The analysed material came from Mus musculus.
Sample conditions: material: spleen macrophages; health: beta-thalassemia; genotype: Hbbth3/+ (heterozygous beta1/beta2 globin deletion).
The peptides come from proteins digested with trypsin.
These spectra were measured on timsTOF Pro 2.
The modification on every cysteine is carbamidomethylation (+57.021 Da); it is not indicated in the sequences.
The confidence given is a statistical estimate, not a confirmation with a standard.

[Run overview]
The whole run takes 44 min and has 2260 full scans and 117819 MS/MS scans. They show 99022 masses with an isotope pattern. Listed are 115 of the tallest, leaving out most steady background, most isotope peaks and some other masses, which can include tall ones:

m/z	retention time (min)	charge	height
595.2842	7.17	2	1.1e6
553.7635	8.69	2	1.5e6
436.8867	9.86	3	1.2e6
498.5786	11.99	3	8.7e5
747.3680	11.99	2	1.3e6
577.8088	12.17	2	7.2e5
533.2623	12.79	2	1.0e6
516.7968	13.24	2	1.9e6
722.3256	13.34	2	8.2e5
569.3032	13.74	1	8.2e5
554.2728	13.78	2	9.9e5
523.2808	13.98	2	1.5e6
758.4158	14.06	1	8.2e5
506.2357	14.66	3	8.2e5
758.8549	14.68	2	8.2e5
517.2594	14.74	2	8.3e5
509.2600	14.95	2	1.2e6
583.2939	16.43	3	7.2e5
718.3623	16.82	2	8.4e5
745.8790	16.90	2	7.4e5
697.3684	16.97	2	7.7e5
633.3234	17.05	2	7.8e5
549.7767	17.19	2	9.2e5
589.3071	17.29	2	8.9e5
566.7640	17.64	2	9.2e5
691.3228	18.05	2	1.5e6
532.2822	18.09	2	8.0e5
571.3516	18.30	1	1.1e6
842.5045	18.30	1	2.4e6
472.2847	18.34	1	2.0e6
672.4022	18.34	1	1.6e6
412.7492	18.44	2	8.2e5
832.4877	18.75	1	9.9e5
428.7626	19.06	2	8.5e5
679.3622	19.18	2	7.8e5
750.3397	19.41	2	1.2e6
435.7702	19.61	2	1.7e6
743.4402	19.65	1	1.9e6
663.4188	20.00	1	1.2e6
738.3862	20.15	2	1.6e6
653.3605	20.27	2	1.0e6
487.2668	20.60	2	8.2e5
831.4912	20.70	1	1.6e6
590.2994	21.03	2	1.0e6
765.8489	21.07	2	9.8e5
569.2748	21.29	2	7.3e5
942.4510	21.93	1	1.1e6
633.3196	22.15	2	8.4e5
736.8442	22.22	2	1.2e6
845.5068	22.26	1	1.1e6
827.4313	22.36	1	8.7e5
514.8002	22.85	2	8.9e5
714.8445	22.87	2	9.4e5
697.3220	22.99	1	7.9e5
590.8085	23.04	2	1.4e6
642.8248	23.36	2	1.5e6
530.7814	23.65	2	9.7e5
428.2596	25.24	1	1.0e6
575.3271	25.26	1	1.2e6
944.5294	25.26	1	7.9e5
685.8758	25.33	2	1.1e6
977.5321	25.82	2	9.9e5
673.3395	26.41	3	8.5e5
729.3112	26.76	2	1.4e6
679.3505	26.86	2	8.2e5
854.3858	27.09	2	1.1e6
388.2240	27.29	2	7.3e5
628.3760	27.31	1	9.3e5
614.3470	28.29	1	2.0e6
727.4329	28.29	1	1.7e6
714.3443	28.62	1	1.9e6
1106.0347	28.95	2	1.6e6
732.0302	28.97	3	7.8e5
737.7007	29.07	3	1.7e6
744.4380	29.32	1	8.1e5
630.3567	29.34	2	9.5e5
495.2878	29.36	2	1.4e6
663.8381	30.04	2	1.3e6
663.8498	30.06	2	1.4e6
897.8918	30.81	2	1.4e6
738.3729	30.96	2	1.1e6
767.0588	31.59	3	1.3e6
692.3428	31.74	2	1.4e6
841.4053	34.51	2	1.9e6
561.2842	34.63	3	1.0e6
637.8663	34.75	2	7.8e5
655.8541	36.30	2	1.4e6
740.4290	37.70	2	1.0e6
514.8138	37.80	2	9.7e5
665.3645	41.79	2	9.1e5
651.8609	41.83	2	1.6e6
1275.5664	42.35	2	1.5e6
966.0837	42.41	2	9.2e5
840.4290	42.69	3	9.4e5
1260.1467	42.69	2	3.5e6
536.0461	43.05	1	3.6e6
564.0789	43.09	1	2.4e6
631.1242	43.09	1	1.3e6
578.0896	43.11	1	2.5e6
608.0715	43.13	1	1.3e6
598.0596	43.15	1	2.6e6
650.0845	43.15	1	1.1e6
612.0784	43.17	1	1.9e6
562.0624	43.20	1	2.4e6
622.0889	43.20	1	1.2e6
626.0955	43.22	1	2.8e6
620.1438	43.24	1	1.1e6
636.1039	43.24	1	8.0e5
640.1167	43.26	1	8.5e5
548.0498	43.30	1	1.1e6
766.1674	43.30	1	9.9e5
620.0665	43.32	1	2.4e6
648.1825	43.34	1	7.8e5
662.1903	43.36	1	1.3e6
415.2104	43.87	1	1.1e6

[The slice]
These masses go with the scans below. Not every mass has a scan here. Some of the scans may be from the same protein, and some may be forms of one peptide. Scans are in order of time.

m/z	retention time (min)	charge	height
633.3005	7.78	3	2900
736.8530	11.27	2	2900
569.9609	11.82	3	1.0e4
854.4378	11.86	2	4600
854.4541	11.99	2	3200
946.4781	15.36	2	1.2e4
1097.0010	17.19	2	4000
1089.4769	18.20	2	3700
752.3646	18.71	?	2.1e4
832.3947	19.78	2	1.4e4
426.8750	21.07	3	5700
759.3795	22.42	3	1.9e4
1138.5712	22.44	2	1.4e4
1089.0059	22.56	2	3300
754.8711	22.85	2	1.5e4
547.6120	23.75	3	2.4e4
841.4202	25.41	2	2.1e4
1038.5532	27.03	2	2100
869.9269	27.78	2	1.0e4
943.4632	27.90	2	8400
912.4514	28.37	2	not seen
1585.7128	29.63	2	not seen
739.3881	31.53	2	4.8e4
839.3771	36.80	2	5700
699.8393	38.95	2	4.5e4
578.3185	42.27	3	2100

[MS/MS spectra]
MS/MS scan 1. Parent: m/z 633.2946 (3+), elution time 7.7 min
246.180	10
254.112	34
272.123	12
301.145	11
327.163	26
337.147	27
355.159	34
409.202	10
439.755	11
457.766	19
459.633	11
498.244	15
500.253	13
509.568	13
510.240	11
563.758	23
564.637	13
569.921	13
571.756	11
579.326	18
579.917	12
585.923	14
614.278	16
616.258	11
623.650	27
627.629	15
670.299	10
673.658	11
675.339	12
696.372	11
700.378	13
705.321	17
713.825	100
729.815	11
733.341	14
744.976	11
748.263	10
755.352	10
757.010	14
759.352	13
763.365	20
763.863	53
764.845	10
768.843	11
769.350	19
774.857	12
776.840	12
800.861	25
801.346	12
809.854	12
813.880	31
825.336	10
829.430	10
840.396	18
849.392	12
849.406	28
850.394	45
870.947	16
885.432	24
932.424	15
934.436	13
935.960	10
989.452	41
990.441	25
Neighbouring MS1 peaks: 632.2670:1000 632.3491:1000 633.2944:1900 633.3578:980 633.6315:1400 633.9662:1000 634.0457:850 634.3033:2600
Peaks accounted for:
675.339  y5
932.424  y7 +PC
989.452  y8 +G
563.758  y9++ +H
614.278  y10++ +T
713.825  y12++ +AQ
763.365  y13++ +V
813.880  y14++ +T
849.406  y15++ +A
272.123  b3 +EAA
705.321  y12-NH3++
840.396  y15-H2O++
254.112  b3-H2O
355.159  b4-H2O
755.352  b8-NH3
627.629  parent-NH3+++
Proposed peptide: EAATVAQTHGPCQEKDR [almost certain, 99%]
Protein: Interleukin-1 receptor-associated kinase 4 (Irak4, Q8R4K2)

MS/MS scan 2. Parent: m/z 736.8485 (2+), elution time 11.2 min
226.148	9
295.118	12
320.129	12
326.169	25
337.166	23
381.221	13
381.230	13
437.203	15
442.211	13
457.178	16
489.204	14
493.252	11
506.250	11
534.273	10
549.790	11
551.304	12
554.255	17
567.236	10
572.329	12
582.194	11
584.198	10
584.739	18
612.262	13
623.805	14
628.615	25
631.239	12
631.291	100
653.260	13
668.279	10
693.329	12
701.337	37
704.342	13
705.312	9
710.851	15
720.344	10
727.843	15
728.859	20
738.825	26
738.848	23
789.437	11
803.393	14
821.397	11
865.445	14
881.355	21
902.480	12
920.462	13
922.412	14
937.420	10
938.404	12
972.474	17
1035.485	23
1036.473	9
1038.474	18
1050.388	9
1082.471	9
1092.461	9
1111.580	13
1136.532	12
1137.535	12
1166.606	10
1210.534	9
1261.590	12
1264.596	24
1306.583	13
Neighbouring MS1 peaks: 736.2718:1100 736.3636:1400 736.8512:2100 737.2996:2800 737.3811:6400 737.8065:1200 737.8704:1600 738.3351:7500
Peaks accounted for:
821.397  y7
1136.532  y10 +VTD
1264.596  y11 +Q
701.337  y12++ +H
337.166  b3 +AHQ
803.393  y7-H2O
623.805  y11-H2O++
320.129  b3-NH3
727.843  parent-H2O++
1137.535  y10 isotope
Proposed peptide: AHQVTDESLESTR [highly likely, 90%]
Protein: Synaptosomal-associated protein 23 (Snap23, O09044)

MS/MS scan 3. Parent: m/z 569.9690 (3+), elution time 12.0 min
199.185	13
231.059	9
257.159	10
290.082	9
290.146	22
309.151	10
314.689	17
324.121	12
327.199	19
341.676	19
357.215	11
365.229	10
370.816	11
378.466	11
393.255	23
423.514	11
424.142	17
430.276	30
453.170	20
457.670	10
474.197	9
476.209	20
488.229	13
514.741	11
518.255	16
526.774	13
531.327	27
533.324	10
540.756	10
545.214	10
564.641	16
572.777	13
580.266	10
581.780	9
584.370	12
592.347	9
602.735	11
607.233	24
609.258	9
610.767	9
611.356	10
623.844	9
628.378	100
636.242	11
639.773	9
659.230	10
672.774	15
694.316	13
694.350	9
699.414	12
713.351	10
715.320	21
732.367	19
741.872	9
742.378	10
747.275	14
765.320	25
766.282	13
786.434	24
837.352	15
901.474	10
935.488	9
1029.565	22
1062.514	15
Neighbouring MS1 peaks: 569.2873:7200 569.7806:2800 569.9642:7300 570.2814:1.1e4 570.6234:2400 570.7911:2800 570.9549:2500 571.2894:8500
Peaks accounted for:
430.276  y4
531.327  y5 +T
628.378  y6 +P
314.689  y6++
699.414  y7 +A
901.474  y9 +DS
1029.565  y10 +K
257.159  y2-NH3
611.356  y6-NH3
732.367  y14-H2O++
1062.514  b10-H2O
357.215  internal-TGVV
453.170  internal-GHEE
Proposed peptide: LIGHEEKDSAPTGVVR [highly likely, 90%]
Protein: Immunity-related GTPase family M protein 2 (Irgm2, A0A140LIF8)

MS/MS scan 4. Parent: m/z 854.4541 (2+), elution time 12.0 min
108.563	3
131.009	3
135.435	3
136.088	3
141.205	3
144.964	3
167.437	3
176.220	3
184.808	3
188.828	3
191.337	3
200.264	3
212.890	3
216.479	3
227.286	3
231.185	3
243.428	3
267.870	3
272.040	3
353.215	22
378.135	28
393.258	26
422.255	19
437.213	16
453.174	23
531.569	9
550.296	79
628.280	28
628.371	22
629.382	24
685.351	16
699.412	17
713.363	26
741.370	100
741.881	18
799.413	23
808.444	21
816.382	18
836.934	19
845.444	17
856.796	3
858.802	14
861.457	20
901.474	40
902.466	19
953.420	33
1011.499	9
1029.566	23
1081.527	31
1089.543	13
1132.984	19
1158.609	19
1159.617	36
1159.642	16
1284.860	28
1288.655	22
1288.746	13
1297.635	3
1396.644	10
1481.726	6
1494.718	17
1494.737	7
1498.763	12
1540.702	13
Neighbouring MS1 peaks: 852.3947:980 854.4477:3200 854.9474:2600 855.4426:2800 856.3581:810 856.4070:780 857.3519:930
The same neutral mass as scan 3, at another charge and at about the same time. Shared peaks include scan 3's y6, y7, y9 and y10.
Peaks accounted for:
628.371  y6
699.412  y7 +A
901.474  y9 +DS
1029.566  y10 +K
1158.609  y11 +E
1481.726  y14 +GHE
741.370  y14++
550.296  b5
845.444  parent-H2O++
437.213  internal-IGHE
453.174  internal-GHEE
Proposed peptide: LIGHEEKDSAPTGVVR [highly likely, 90%]
Protein: Immunity-related GTPase family M protein 2 (Irgm2, A0A140LIF8)

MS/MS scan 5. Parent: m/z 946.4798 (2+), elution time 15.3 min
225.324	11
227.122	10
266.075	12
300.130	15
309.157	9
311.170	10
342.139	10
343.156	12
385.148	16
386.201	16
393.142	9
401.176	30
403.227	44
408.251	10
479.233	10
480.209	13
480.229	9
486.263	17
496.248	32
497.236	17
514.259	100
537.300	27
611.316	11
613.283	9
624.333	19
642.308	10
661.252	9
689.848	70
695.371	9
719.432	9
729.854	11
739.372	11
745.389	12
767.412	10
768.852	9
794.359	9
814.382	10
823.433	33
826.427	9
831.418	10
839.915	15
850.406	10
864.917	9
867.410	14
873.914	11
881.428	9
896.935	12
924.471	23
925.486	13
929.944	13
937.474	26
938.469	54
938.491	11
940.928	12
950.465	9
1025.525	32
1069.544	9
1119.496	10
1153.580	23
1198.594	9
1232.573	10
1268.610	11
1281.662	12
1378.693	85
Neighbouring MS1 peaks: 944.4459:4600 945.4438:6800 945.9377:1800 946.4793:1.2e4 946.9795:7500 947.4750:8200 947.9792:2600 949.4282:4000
Peaks accounted for:
537.300  y5
624.333  y6 +S
695.371  y7 +A
823.433  y9 +GA
924.471  y10 +T
1025.525  y11 +T
1153.580  y12 +Q
1378.693  y14 +PQ
689.848  y14++
386.201  b4
514.259  b5 +Q
611.316  b6 +P
739.372  b7 +Q
1268.610  b13
881.428  y18-NH3++
311.170  b3-H2O
496.248  b5-H2O
497.236  b5-NH3
850.406  b8-NH3
950.465  b9-H2O
486.263  a5
937.474  parent-H2O++
300.130  internal-NGQ
401.176  internal-TNGQ
Proposed peptide: ITNGQPQQTTGAASGGYIK [almost certain, 99%]
Protein: Synaptosomal-associated protein 23 (Snap23, O09044)

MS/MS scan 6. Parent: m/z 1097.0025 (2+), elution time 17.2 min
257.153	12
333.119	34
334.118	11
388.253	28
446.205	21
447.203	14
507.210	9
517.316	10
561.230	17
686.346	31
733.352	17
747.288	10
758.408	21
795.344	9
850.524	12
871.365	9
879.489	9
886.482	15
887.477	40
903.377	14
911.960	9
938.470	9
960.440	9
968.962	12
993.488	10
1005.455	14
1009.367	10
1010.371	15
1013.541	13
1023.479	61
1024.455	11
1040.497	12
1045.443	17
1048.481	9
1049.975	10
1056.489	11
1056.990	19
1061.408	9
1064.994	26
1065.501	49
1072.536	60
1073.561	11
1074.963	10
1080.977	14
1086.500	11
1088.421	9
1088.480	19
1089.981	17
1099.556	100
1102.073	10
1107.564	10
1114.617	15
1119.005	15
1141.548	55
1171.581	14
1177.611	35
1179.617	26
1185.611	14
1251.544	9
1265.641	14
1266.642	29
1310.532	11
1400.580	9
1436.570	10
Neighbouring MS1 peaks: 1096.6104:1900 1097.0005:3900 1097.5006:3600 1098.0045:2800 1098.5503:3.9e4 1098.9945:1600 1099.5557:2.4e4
Peaks accounted for:
388.253  y3 +IQK
758.408  y6 +NQQ
886.482  y7 +Q
1072.536  y9 +DA
1185.611  y10 +I
333.119  b3 +NM[+15.9949]A
446.205  b4 +L
561.230  b5 +D
747.288  b7-H2O
1064.994  parent-CH4SO++
1088.480  parent-NH3++
1065.501  parent-CH4SO++ isotope
Proposed peptide: NM[+15.9949]ALDM[+15.9949]GNEIDAQNQQIQK [highly likely, 90%]
Protein: Synaptosomal-associated protein 23 (Snap23, O09044)

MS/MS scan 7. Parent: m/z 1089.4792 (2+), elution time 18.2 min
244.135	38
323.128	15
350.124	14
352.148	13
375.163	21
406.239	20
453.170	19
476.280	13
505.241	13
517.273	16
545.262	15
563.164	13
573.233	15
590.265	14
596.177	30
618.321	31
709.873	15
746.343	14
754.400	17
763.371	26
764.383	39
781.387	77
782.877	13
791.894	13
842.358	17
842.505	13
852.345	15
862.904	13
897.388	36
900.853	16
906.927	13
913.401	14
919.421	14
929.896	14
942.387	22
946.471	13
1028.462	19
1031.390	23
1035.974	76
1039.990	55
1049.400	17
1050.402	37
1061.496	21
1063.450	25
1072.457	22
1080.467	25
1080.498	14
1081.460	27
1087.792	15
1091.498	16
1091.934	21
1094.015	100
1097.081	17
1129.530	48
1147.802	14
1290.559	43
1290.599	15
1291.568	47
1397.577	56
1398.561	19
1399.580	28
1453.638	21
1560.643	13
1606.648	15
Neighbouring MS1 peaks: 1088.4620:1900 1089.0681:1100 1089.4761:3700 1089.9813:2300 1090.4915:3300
Peaks accounted for:
505.241  y5
618.321  y6 +L
1129.530  y11
596.177  b5
1049.400  b9
782.877  y15-H2O++
1031.390  b9-H2O
1080.467  parent-H2O++
Proposed peptide: STCSCPDLQPNGQDLGESGR [about even, 60%]
Protein: Nardilysin (Nrdc, Q8BHG1), if the peptide is right

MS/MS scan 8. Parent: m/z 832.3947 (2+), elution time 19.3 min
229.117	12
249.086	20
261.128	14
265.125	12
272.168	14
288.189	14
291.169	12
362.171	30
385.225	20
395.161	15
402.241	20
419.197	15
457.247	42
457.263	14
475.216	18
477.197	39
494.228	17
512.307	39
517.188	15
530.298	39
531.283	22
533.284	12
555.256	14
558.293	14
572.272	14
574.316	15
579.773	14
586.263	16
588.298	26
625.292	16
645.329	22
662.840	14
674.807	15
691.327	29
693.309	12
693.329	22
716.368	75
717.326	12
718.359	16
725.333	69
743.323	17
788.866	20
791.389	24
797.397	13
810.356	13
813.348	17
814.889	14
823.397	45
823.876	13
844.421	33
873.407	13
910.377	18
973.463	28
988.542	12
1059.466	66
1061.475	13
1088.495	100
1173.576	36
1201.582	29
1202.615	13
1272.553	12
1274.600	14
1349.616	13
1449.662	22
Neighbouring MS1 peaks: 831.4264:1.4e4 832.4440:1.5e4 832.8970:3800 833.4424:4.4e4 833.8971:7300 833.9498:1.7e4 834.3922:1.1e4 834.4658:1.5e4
Peaks accounted for:
402.241  y3 +LNR
530.298  y4 +Q
716.368  y6 +GE
844.421  y7 +Q
973.463  y8 +E
1088.495  y9 +D
1201.582  y10 +L
674.807  y11++ +M[+15.9949]
1449.662  y12 +T
725.333  y12++
691.327  b6
385.225  y3-NH3
693.329  y12-CH4SO++
512.307  b5-CH4SO
558.293  b5-H2O
288.189  a3
823.397  parent-H2O++
823.876  parent-NH3++
362.171  internal-ITM[+15.9949]
477.197  internal-TM[+15.9949]LD
Proposed peptide: TITM[+15.9949]LDEQGEQLNR [almost certain, 99%]
Protein: Synaptosomal-associated protein 23 (Snap23, O09044)

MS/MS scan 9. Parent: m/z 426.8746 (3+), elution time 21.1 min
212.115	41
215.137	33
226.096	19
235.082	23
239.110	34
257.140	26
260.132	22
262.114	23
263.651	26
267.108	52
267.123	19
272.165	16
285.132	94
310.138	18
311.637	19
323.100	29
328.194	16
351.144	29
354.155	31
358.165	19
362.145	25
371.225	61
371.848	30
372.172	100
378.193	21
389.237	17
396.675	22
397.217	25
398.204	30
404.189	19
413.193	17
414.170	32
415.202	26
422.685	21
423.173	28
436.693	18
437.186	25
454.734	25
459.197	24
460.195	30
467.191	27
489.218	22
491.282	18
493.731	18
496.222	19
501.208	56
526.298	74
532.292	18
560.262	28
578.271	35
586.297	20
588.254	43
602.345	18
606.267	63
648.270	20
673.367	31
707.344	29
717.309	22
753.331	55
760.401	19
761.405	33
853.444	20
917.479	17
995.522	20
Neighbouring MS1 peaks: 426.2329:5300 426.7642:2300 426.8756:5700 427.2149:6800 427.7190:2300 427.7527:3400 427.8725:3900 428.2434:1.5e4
Peaks accounted for:
389.237  y3 +ELK
526.298  y4 +H
263.651  y4++
673.367  y5 +F
760.401  y6 +S
285.132  b2 +FH
372.172  b3 +S
606.267  b5 +FS
753.331  b6 +F
371.225  y3-H2O
267.123  b2-H2O
354.155  b3-H2O
588.254  b5-H2O
436.693  b7-H2O++
501.208  b8-H2O++
257.140  a2
578.271  a5
459.197  internal-HSFS
Proposed peptide: FHSFSFHELK [almost certain, 99%]
Protein: Interleukin-1 receptor-associated kinase 4 (Irak4, Q8R4K2)

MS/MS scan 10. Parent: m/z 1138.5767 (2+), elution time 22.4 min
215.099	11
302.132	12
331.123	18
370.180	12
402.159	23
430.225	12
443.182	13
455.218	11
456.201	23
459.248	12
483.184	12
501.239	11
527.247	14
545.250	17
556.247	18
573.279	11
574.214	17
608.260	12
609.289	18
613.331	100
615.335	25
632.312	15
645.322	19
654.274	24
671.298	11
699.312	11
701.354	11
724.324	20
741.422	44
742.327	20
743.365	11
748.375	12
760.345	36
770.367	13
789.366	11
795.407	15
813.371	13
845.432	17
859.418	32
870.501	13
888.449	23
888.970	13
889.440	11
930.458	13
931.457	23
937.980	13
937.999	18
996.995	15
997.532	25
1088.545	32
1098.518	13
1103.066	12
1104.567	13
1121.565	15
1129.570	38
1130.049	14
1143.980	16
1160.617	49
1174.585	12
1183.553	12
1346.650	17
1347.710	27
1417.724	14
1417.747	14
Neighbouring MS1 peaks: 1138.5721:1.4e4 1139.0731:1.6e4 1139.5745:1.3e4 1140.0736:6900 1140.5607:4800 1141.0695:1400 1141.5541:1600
Peaks accounted for:
459.248  y4
613.331  y6 +PG
741.422  y7 +K
997.532  y9 +QQ
1160.617  y10 +Y
1417.724  y12 +AW
888.449  y16++
937.999  y17++ +V
1103.066  y20++ +SQD
402.159  b4
501.239  b5 +V
760.345  b8 +STA
859.418  b9 +V
930.458  b10 +A
671.298  b7-H2O
742.327  b8-H2O
1098.518  b11-H2O
1129.570  parent-H2O++
1130.049  parent-NH3++
302.132  internal-DVS
331.123  internal-SQD
Proposed peptide: ASQDVSTAVAWYQQKPGQSPK [almost certain, 99%]
Protein: Immunoglobulin kappa chain variable 6-25 (Igkv6-25, A0A140T8N7)

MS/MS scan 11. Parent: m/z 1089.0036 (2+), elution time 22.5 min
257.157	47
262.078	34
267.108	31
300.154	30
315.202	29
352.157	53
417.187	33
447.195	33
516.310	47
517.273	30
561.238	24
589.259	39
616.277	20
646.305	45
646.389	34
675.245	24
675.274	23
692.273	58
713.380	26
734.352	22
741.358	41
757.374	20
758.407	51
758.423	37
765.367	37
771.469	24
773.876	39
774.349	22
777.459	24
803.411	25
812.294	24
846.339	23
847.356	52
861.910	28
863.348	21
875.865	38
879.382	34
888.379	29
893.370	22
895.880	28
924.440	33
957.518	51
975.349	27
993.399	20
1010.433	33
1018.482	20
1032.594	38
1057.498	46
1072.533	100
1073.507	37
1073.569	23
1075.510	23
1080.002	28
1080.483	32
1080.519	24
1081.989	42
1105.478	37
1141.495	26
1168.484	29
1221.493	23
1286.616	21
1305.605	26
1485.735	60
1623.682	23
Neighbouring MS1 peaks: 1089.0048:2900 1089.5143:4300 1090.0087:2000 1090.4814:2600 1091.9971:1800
Compared with scan 6, the neutral mass is about 16.00 Da lighter. Shared peaks include scan 6's b5, y6 and y9.
Peaks accounted for:
516.310  y4
758.423  y6 +NQ
957.518  y8 +AQ
1072.533  y9 +D
1485.735  y13
561.238  b5
692.273  b6 +M
863.348  b8 +GN
1105.478  b10 +EI
734.352  y13-H2O++
675.245  b6-NH3
975.349  b9-NH3
1080.002  parent-H2O++
1080.483  parent-NH3++
447.195  internal-M[+15.9949]ALD
Proposed peptide: NM[+15.9949]ALDMGNEIDAQNQQIQK [more likely than not, 65%]; else NMALDM[+15.9949]GNEIDAQNQQIQK [less likely, 25%]
The peaks do not settle the modification site.
Protein: Synaptosomal-associated protein 23 (Snap23, O09044)

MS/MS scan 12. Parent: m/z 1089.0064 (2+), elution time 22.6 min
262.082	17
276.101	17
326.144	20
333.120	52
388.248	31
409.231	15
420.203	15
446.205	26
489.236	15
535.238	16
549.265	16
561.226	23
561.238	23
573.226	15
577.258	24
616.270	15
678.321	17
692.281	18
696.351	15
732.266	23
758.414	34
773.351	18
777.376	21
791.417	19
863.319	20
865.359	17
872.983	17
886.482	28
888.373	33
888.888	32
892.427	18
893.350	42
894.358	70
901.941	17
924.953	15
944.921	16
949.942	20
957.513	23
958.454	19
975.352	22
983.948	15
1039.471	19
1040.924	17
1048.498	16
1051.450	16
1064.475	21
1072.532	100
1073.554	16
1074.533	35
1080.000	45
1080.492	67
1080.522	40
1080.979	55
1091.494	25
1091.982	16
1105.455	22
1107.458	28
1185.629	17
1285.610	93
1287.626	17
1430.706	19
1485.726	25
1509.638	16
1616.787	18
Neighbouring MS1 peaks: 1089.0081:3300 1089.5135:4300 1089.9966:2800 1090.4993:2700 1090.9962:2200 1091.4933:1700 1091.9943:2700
Against scan 6, the neutral mass is about 15.99 Da lighter. Shared peaks include scan 6's b3, b4, b5, y3, y6, y7, y9 and y10.
Peaks accounted for:
388.248  y3 +IQK
758.414  y6 +NQQ
886.482  y7 +Q
957.513  y8 +A
1072.532  y9 +D
1185.629  y10 +I
1485.726  y13 +GNE
1616.787  y14 +M
958.454  y17++ +ALD
262.082  b2 +NM[+15.9949]
333.120  b3 +A
446.205  b4 +L
561.238  b5 +D
692.281  b6 +M
1105.455  b10
949.942  y17-NH3++
732.266  b7-NH3
975.352  b9-NH3
1080.000  parent-H2O++
1080.492  parent-NH3++
Proposed peptide: NM[+15.9949]ALDMGNEIDAQNQQIQK [almost certain, 99%]
Protein: Synaptosomal-associated protein 23 (Snap23, O09044)

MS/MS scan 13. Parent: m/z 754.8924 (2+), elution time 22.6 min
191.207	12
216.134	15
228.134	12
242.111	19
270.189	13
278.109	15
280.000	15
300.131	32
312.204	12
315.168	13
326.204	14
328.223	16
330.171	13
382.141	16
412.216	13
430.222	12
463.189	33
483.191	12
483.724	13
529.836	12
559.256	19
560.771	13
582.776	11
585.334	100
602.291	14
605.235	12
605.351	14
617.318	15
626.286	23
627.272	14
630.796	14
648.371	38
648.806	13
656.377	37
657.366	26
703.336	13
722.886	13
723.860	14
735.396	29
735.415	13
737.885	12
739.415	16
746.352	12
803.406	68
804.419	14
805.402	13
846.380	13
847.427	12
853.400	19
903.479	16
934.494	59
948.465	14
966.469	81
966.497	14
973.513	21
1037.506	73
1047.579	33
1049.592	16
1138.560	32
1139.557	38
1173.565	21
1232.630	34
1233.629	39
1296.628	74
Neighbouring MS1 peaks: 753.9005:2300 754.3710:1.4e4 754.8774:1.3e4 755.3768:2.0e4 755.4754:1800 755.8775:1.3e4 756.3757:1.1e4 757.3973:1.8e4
Peaks accounted for:
585.334  y5
656.377  y6 +A
803.406  y7 +M[+15.9949]
966.469  y8 +Y
1037.506  y9 +A
1138.560  y10 +T
1296.628  y12 +GT
648.806  y12++
853.400  b8
270.189  y2-H2O
948.465  y8-H2O
973.513  y9-CH4SO
560.771  y10-H2O++
1232.630  y12-CH4SO
382.141  internal-AYM[+15.9949]
483.191  internal-TAYM[+15.9949]
1139.557  y10 isotope
1233.629  y12-CH4SO isotope
Proposed peptide: IVGTTAYM[+15.9949]APEALR [almost certain, 99%]
Protein: Interleukin-1 receptor-associated kinase 4 (Irak4, Q8R4K2)
Likely interfering peptide: NNAYLAQSPQLYK (2+), giving b3 300.131, b4 463.189, y5 648.371, y8 934.494, y9 1047.579

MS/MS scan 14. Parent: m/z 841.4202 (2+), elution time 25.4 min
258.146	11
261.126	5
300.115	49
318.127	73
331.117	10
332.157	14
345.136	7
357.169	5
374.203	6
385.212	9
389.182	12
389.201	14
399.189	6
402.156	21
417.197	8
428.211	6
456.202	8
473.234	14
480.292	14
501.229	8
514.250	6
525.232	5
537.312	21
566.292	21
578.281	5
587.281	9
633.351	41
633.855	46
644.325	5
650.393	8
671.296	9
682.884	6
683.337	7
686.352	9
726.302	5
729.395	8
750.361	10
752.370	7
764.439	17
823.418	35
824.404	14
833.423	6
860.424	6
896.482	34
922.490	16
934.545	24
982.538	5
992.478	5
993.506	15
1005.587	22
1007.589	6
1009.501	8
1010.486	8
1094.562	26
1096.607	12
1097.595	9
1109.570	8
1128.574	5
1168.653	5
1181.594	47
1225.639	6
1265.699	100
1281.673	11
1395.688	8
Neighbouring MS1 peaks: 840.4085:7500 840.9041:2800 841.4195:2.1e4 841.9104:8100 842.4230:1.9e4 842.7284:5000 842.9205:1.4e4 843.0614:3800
Relative to scan 10, the neutral mass is about 594.31 Da lighter. Shared peaks include scan 10's b4 and b5. Moved by the same mass: scan 10's y10 to 566.292 (y4 here).
Peaks accounted for:
566.292  y4
752.370  y5 +W
993.506  y8 +AVA
1094.562  y9 +T
1181.594  y10 +S
1395.688  y12 +DV
402.156  b4
501.229  b5 +V
258.146  y2-NH3
671.296  b7-H2O
473.234  a5
Proposed peptide: ASQDVSTAVAWYQQK [almost certain, 99%]
Protein: Immunoglobulin kappa chain variable 6-25 (Igkv6-25, A0A140T8N7)

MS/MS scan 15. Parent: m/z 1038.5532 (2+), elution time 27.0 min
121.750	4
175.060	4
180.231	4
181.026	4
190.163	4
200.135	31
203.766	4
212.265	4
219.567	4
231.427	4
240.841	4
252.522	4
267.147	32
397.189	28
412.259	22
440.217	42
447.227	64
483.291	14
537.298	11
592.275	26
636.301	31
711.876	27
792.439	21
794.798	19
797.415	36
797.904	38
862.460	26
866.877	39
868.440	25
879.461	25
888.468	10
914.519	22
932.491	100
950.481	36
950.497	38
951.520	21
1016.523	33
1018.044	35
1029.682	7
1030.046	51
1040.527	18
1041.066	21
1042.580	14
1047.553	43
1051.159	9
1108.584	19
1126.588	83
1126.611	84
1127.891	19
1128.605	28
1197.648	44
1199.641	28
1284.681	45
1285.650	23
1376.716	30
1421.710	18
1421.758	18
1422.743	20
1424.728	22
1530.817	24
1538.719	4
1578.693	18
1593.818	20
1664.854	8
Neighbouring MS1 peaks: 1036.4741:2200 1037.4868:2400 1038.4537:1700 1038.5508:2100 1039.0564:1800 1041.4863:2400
Peaks accounted for:
447.227  y4
932.491  y9
1126.611  y11 +PP
1197.648  y12 +A
1284.681  y13 +S
1421.710  y14 +H
1593.818  y16 +AT
797.415  y16++
1664.854  y17 +A
868.440  y18++ +A
412.259  b4
483.291  b5 +A
792.439  b8 +ATH
879.461  b9 +S
950.497  b10 +A
1047.553  b11 +P
1530.817  b16
1108.584  y11-H2O
537.298  b6-NH3
1030.046  parent-NH3++
Proposed peptide: INLAAATHSAPPFPAAVGSQR [almost certain, 99%]
Protein: PH and SEC7 domain-containing protein 4 (Psd4, Q8BLR5)

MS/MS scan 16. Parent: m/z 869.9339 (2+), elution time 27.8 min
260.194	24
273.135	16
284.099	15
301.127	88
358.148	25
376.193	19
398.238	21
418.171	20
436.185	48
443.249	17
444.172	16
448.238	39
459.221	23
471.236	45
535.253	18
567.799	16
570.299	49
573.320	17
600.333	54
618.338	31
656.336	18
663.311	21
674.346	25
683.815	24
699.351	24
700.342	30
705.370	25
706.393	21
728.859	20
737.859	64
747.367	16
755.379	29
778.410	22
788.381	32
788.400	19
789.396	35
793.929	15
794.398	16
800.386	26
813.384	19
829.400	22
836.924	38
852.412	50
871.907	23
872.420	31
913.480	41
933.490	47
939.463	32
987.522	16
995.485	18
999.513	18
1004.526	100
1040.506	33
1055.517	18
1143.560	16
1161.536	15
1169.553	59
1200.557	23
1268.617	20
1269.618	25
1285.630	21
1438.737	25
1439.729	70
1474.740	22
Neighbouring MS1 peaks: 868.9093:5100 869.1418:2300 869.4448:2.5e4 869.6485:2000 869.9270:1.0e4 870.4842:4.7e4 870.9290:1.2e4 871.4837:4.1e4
Peaks accounted for:
436.185  y3 +CEK
535.253  y4 +V
663.311  y5 +Q
939.463  y7 +LY
1040.506  y8 +T
1169.553  y9 +E
1268.617  y10 +V
1438.737  y12 +GL
788.400  y13++ +H
301.127  b2 +YH
358.148  b3 +G
471.236  b4 +L
570.299  b5 +V
699.351  b6 +E
800.386  b7 +T
913.480  b8 +L
418.171  y3-H2O
448.238  b8-H2O++
273.135  a2
443.249  internal-LVET
1269.618  y10 isotope
Proposed peptide: YHGLVETLYQVCEK [almost certain, 99%]
Protein: Immunity-related GTPase family M protein 2 (Irgm2, A0A140LIF8)

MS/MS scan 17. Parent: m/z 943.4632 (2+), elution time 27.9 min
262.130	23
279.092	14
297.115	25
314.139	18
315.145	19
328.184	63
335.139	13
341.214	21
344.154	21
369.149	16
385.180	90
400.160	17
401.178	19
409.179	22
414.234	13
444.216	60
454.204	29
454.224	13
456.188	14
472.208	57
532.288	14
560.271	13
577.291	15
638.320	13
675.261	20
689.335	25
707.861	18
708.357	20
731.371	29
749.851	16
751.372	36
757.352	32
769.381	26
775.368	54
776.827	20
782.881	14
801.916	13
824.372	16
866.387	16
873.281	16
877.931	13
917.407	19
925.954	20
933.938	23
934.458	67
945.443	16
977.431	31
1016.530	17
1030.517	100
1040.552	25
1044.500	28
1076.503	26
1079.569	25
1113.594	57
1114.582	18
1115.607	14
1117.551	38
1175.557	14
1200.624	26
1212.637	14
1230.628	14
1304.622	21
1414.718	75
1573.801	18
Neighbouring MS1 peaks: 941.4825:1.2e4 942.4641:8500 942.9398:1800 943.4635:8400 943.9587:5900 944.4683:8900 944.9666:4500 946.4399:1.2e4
Peaks accounted for:
577.291  y5
1030.517  y10
1117.551  y11 +S
1230.628  y12 +L
1414.718  y14 +PS
707.861  y14++
751.372  y15++ +S
385.180  b4
472.208  b5 +S
769.381  b8 +PSL
560.271  y5-NH3
1212.637  y12-H2O
297.115  b3-NH3
454.204  b5-H2O
444.216  a5
934.458  parent-H2O++
344.154  internal-NAAS
708.357  y14++ isotope
Proposed peptide: QNAASPSLSPGGLESDLSR [highly likely, 90%]
Protein: Rho GTPase-activating protein 27 (Arhgap27, A2AB59)

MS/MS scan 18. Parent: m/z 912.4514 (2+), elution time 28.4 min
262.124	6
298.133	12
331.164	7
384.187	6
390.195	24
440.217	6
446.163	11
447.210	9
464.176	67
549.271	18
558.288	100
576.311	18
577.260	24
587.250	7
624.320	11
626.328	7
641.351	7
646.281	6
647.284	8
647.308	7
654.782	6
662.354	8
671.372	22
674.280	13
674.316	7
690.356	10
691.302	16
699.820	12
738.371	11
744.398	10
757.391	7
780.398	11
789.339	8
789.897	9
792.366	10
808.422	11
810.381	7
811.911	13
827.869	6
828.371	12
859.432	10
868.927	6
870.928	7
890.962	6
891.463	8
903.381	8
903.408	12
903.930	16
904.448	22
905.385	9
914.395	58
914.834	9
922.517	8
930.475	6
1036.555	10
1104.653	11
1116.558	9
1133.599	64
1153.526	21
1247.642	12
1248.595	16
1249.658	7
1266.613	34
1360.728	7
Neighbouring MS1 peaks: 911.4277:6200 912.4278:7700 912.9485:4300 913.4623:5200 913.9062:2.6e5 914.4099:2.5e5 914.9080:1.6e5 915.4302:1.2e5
Peaks accounted for:
390.195  y3 +ENK
558.288  y5 +PA
671.372  y6 +L
808.422  y7 +H
1036.555  y9 +DL
1133.599  y10 +P
1247.642  y11 +N
624.320  y11++
1360.728  y12 +L
738.371  y13++ +D
811.911  y14++ +F
868.927  y15++ +N
464.176  b4
577.260  b5 +L
691.302  b6 +N
903.381  b8 +PD
1153.526  b10 +LH
1266.613  b11 +L
1116.558  y10-NH3
446.163  b4-H2O
674.280  b6-NH3
1248.595  b11-H2O
903.930  parent-NH3++
576.311  internal-PDLHL
Proposed peptide: SNFDLNPDLHLPAENK [almost certain, 99%]
Protein: Nardilysin (Nrdc, Q8BHG1)

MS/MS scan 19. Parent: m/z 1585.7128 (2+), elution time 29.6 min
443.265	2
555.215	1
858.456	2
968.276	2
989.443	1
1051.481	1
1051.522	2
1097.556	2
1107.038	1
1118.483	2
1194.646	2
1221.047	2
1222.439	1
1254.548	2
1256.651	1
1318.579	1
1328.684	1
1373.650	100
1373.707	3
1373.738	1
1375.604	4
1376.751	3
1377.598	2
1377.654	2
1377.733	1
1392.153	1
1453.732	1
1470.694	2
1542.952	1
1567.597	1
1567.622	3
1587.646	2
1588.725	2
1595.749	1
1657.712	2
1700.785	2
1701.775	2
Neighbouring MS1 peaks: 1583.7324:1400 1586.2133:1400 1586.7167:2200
Peaks accounted for: no assignments
Proposed peptide: unidentified

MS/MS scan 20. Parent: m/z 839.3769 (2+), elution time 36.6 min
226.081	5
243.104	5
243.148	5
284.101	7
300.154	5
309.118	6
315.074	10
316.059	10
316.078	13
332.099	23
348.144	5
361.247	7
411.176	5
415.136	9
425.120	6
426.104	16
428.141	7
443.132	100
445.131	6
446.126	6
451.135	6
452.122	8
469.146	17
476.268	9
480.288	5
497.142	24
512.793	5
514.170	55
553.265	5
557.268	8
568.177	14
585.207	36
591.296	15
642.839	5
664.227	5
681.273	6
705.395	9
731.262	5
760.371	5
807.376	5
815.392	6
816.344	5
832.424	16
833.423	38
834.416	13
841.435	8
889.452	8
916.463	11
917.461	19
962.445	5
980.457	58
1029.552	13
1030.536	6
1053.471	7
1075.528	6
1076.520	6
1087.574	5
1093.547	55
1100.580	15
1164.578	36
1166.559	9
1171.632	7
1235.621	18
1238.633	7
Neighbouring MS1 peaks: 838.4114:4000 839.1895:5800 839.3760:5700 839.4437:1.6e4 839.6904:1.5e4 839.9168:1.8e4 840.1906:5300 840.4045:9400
Peaks accounted for:
361.247  y3 +TLK
476.268  y4 +D
591.296  y5 +D
833.423  y7 +EL
980.457  y8 +M[+15.9949]
1093.547  y9 +I
1164.578  y10 +A
1235.621  y11 +A
332.099  b3 +CGN
443.132  b4 +Q[-17.0265]
514.170  b5 +A
585.207  b6 +A
916.463  y8-CH4SO
962.445  y8-H2O
1075.528  y9-H2O
1076.520  y9-NH3
1100.580  y10-CH4SO
315.074  b3-NH3
425.120  b4-H2O
426.104  b4-NH3
497.142  b5-NH3
568.177  b6-NH3
415.136  a4
807.376  parent-CH4SO++
226.081  internal-NQ[-17.0265]
Proposed peptide: CGNQ[-17.0265]AAIM[+15.9949]ELDDTLK [more likely than not, 70%]
Protein: Serine/threonine-protein phosphatase 2A catalytic subunit beta isoform (Ppp2cb, P62715) (or a close relative), if the peptide is right

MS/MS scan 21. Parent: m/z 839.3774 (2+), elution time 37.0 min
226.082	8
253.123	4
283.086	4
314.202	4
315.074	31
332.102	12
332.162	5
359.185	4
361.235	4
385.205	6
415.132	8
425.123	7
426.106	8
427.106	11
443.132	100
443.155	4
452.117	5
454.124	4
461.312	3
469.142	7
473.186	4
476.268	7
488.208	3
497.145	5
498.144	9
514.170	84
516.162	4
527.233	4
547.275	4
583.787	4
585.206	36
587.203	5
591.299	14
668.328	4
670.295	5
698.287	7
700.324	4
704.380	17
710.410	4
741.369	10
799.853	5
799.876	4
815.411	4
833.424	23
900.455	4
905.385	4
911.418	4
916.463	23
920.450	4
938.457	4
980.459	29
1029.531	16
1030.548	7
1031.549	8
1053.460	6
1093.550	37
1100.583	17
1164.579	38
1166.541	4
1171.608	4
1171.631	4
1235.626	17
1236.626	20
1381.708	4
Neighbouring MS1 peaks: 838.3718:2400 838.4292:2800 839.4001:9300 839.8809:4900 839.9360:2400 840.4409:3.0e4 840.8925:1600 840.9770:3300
Peaks accounted for:
476.268  y4
591.299  y5 +D
704.380  y6 +L
833.424  y7 +E
980.459  y8 +M[+15.9949]
1093.550  y9 +I
547.275  y9++
1164.579  y10 +A
1235.626  y11 +A
332.102  b3 +CGN
443.132  b4 +Q[-17.0265]
514.170  b5 +A
585.206  b6 +A
698.287  b7 +I
815.411  y7-H2O
916.463  y8-CH4SO
1100.583  y10-CH4SO
315.074  b3-NH3
425.123  b4-H2O
426.106  b4-NH3
497.145  b5-NH3
670.295  a7
226.082  internal-NQ[-17.0265]
332.162  internal-AIM[+15.9949]
473.186  internal-ELDD
1236.626  y11 isotope
Proposed peptide: CGNQ[-17.0265]AAIM[+15.9949]ELDDTLK [more likely than not, 70%]; else CGN[-17.0265]QAAIM[+15.9949]ELDDTLK [less likely, 5%]
The peaks do not settle the modification site.
Protein: Serine/threonine-protein phosphatase 2A catalytic subunit beta isoform (Ppp2cb, P62715) (or a close relative), if the peptide is right

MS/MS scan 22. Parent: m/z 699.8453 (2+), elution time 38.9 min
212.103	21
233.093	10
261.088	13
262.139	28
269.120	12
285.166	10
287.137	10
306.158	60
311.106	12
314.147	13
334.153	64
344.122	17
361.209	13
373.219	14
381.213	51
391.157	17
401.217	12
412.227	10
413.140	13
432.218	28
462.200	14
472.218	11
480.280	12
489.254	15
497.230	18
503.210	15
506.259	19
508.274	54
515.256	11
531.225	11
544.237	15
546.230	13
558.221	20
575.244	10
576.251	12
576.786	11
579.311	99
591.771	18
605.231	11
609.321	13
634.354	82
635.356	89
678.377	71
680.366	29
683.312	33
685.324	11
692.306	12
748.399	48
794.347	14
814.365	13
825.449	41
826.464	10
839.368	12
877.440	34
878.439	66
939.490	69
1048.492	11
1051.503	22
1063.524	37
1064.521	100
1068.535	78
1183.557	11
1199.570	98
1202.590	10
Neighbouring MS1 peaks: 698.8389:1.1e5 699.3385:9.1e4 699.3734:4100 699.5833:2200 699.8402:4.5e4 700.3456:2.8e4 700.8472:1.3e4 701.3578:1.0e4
Peaks accounted for:
306.158  y2 +MR
877.440  y9
212.103  b3 +GPG
269.120  b4 +G
579.311  b7 +PRG
Proposed peptide: GPGGPRGIVGGGMMR [highly likely, 90%]
Protein: Ras GTPase-activating protein-binding protein 2 (G3bp2, P97379)
Likely interfering peptide: FWWENPGVFSK (2+), giving b2 334.153, y3 381.213, y4 480.280, y6 634.354, y7 748.399, y9 1063.524

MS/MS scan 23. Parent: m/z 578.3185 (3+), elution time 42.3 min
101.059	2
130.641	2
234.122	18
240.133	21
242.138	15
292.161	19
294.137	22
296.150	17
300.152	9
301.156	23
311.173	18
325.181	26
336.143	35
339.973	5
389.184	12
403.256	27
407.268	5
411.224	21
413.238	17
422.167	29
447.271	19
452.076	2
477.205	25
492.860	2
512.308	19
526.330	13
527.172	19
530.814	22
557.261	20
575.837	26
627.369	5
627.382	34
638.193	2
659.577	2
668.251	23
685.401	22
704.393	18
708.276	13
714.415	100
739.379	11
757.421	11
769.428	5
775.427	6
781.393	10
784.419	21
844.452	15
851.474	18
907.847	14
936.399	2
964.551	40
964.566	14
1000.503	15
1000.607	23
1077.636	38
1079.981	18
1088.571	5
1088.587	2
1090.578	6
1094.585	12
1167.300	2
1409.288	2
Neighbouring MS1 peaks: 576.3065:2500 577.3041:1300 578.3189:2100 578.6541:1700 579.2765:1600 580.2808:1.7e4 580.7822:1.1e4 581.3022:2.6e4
Peaks accounted for:
627.382  y5
714.415  y6 +S
851.474  y7 +H
964.551  y8 +I
1077.636  y9 +I
530.814  y9-NH3++
1088.571  b10-H2O
413.238  internal-IVEA
Proposed peptide: ENIVEAIIHSPELIR [about even, 50%]
Protein: Importin-7 (Ipo7, Q9EPL8), if the peptide is right

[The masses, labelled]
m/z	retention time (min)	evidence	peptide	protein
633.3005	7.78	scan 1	EAATVAQTHGPCQEKDR	Irak4
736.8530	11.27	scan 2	AHQVTDESLESTR	Snap23
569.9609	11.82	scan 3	LIGHEEKDSAPTGVVR	Irgm2
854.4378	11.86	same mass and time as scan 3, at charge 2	LIGHEEKDSAPTGVVR	Irgm2
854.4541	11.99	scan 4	LIGHEEKDSAPTGVVR	Irgm2
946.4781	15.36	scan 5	ITNGQPQQTTGAASGGYIK	Snap23
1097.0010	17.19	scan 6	NM[+15.9949]ALDM[+15.9949]GNEIDAQNQQIQK	Snap23
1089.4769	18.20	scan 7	STCSCPDLQPNGQDLGESGR (uncertain)	Nrdc, if the peptide is right
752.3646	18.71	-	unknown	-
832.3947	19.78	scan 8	TITM[+15.9949]LDEQGEQLNR	Snap23
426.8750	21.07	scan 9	FHSFSFHELK	Irak4
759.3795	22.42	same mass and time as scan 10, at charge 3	ASQDVSTAVAWYQQKPGQSPK	Igkv6-25
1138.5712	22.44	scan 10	ASQDVSTAVAWYQQKPGQSPK	Igkv6-25
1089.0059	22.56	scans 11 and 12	NM[+15.9949]ALDMGNEIDAQNQQIQK	Snap23
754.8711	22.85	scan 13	IVGTTAYM[+15.9949]APEALR	Irak4
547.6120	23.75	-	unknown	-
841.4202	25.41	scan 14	ASQDVSTAVAWYQQK	Igkv6-25
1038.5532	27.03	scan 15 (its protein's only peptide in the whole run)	INLAAATHSAPPFPAAVGSQR	Psd4 (rests on one peptide)
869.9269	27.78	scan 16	YHGLVETLYQVCEK	Irgm2
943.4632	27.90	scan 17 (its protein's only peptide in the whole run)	QNAASPSLSPGGLESDLSR	Arhgap27 (rests on one peptide)
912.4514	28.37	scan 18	SNFDLNPDLHLPAENK	Nrdc
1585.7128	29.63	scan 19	unknown	-
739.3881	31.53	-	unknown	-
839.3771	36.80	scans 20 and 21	CGNQ[-17.0265]AAIM[+15.9949]ELDDTLK (uncertain)	Ppp2cb (or a close relative), if the peptide is right
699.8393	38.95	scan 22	GPGGPRGIVGGGMMR	G3bp2
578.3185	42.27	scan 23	ENIVEAIIHSPELIR (uncertain)	Ipo7, if the peptide is right

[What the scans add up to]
- Scans 1, 9 and 13: 3 peptides of Interleukin-1 receptor-associated kinase 4 (Irak4, Q8R4K2). These scans cover residues 116-132, 165-174 and 348-361 of its 459 residues.
- Scans 2, 5, 6, 8, 11 and 12: 4 peptides of Synaptosomal-associated protein 23 (Snap23, O09044). These scans cover residues 13-25, 41-54, 122-140 and 167-185 of its 210 residues.
- Scans 3, 4 and 16: 2 peptides of Immunity-related GTPase family M protein 2 (Irgm2, A0A140LIF8). These scans cover residues 86-101 and 245-258 of its 395 residues.
- Scans 10 and 14: 2 peptides of Immunoglobulin kappa chain variable 6-25 (Igkv6-25, A0A140T8N7). These scans cover residues 45-65 of its 115 residues.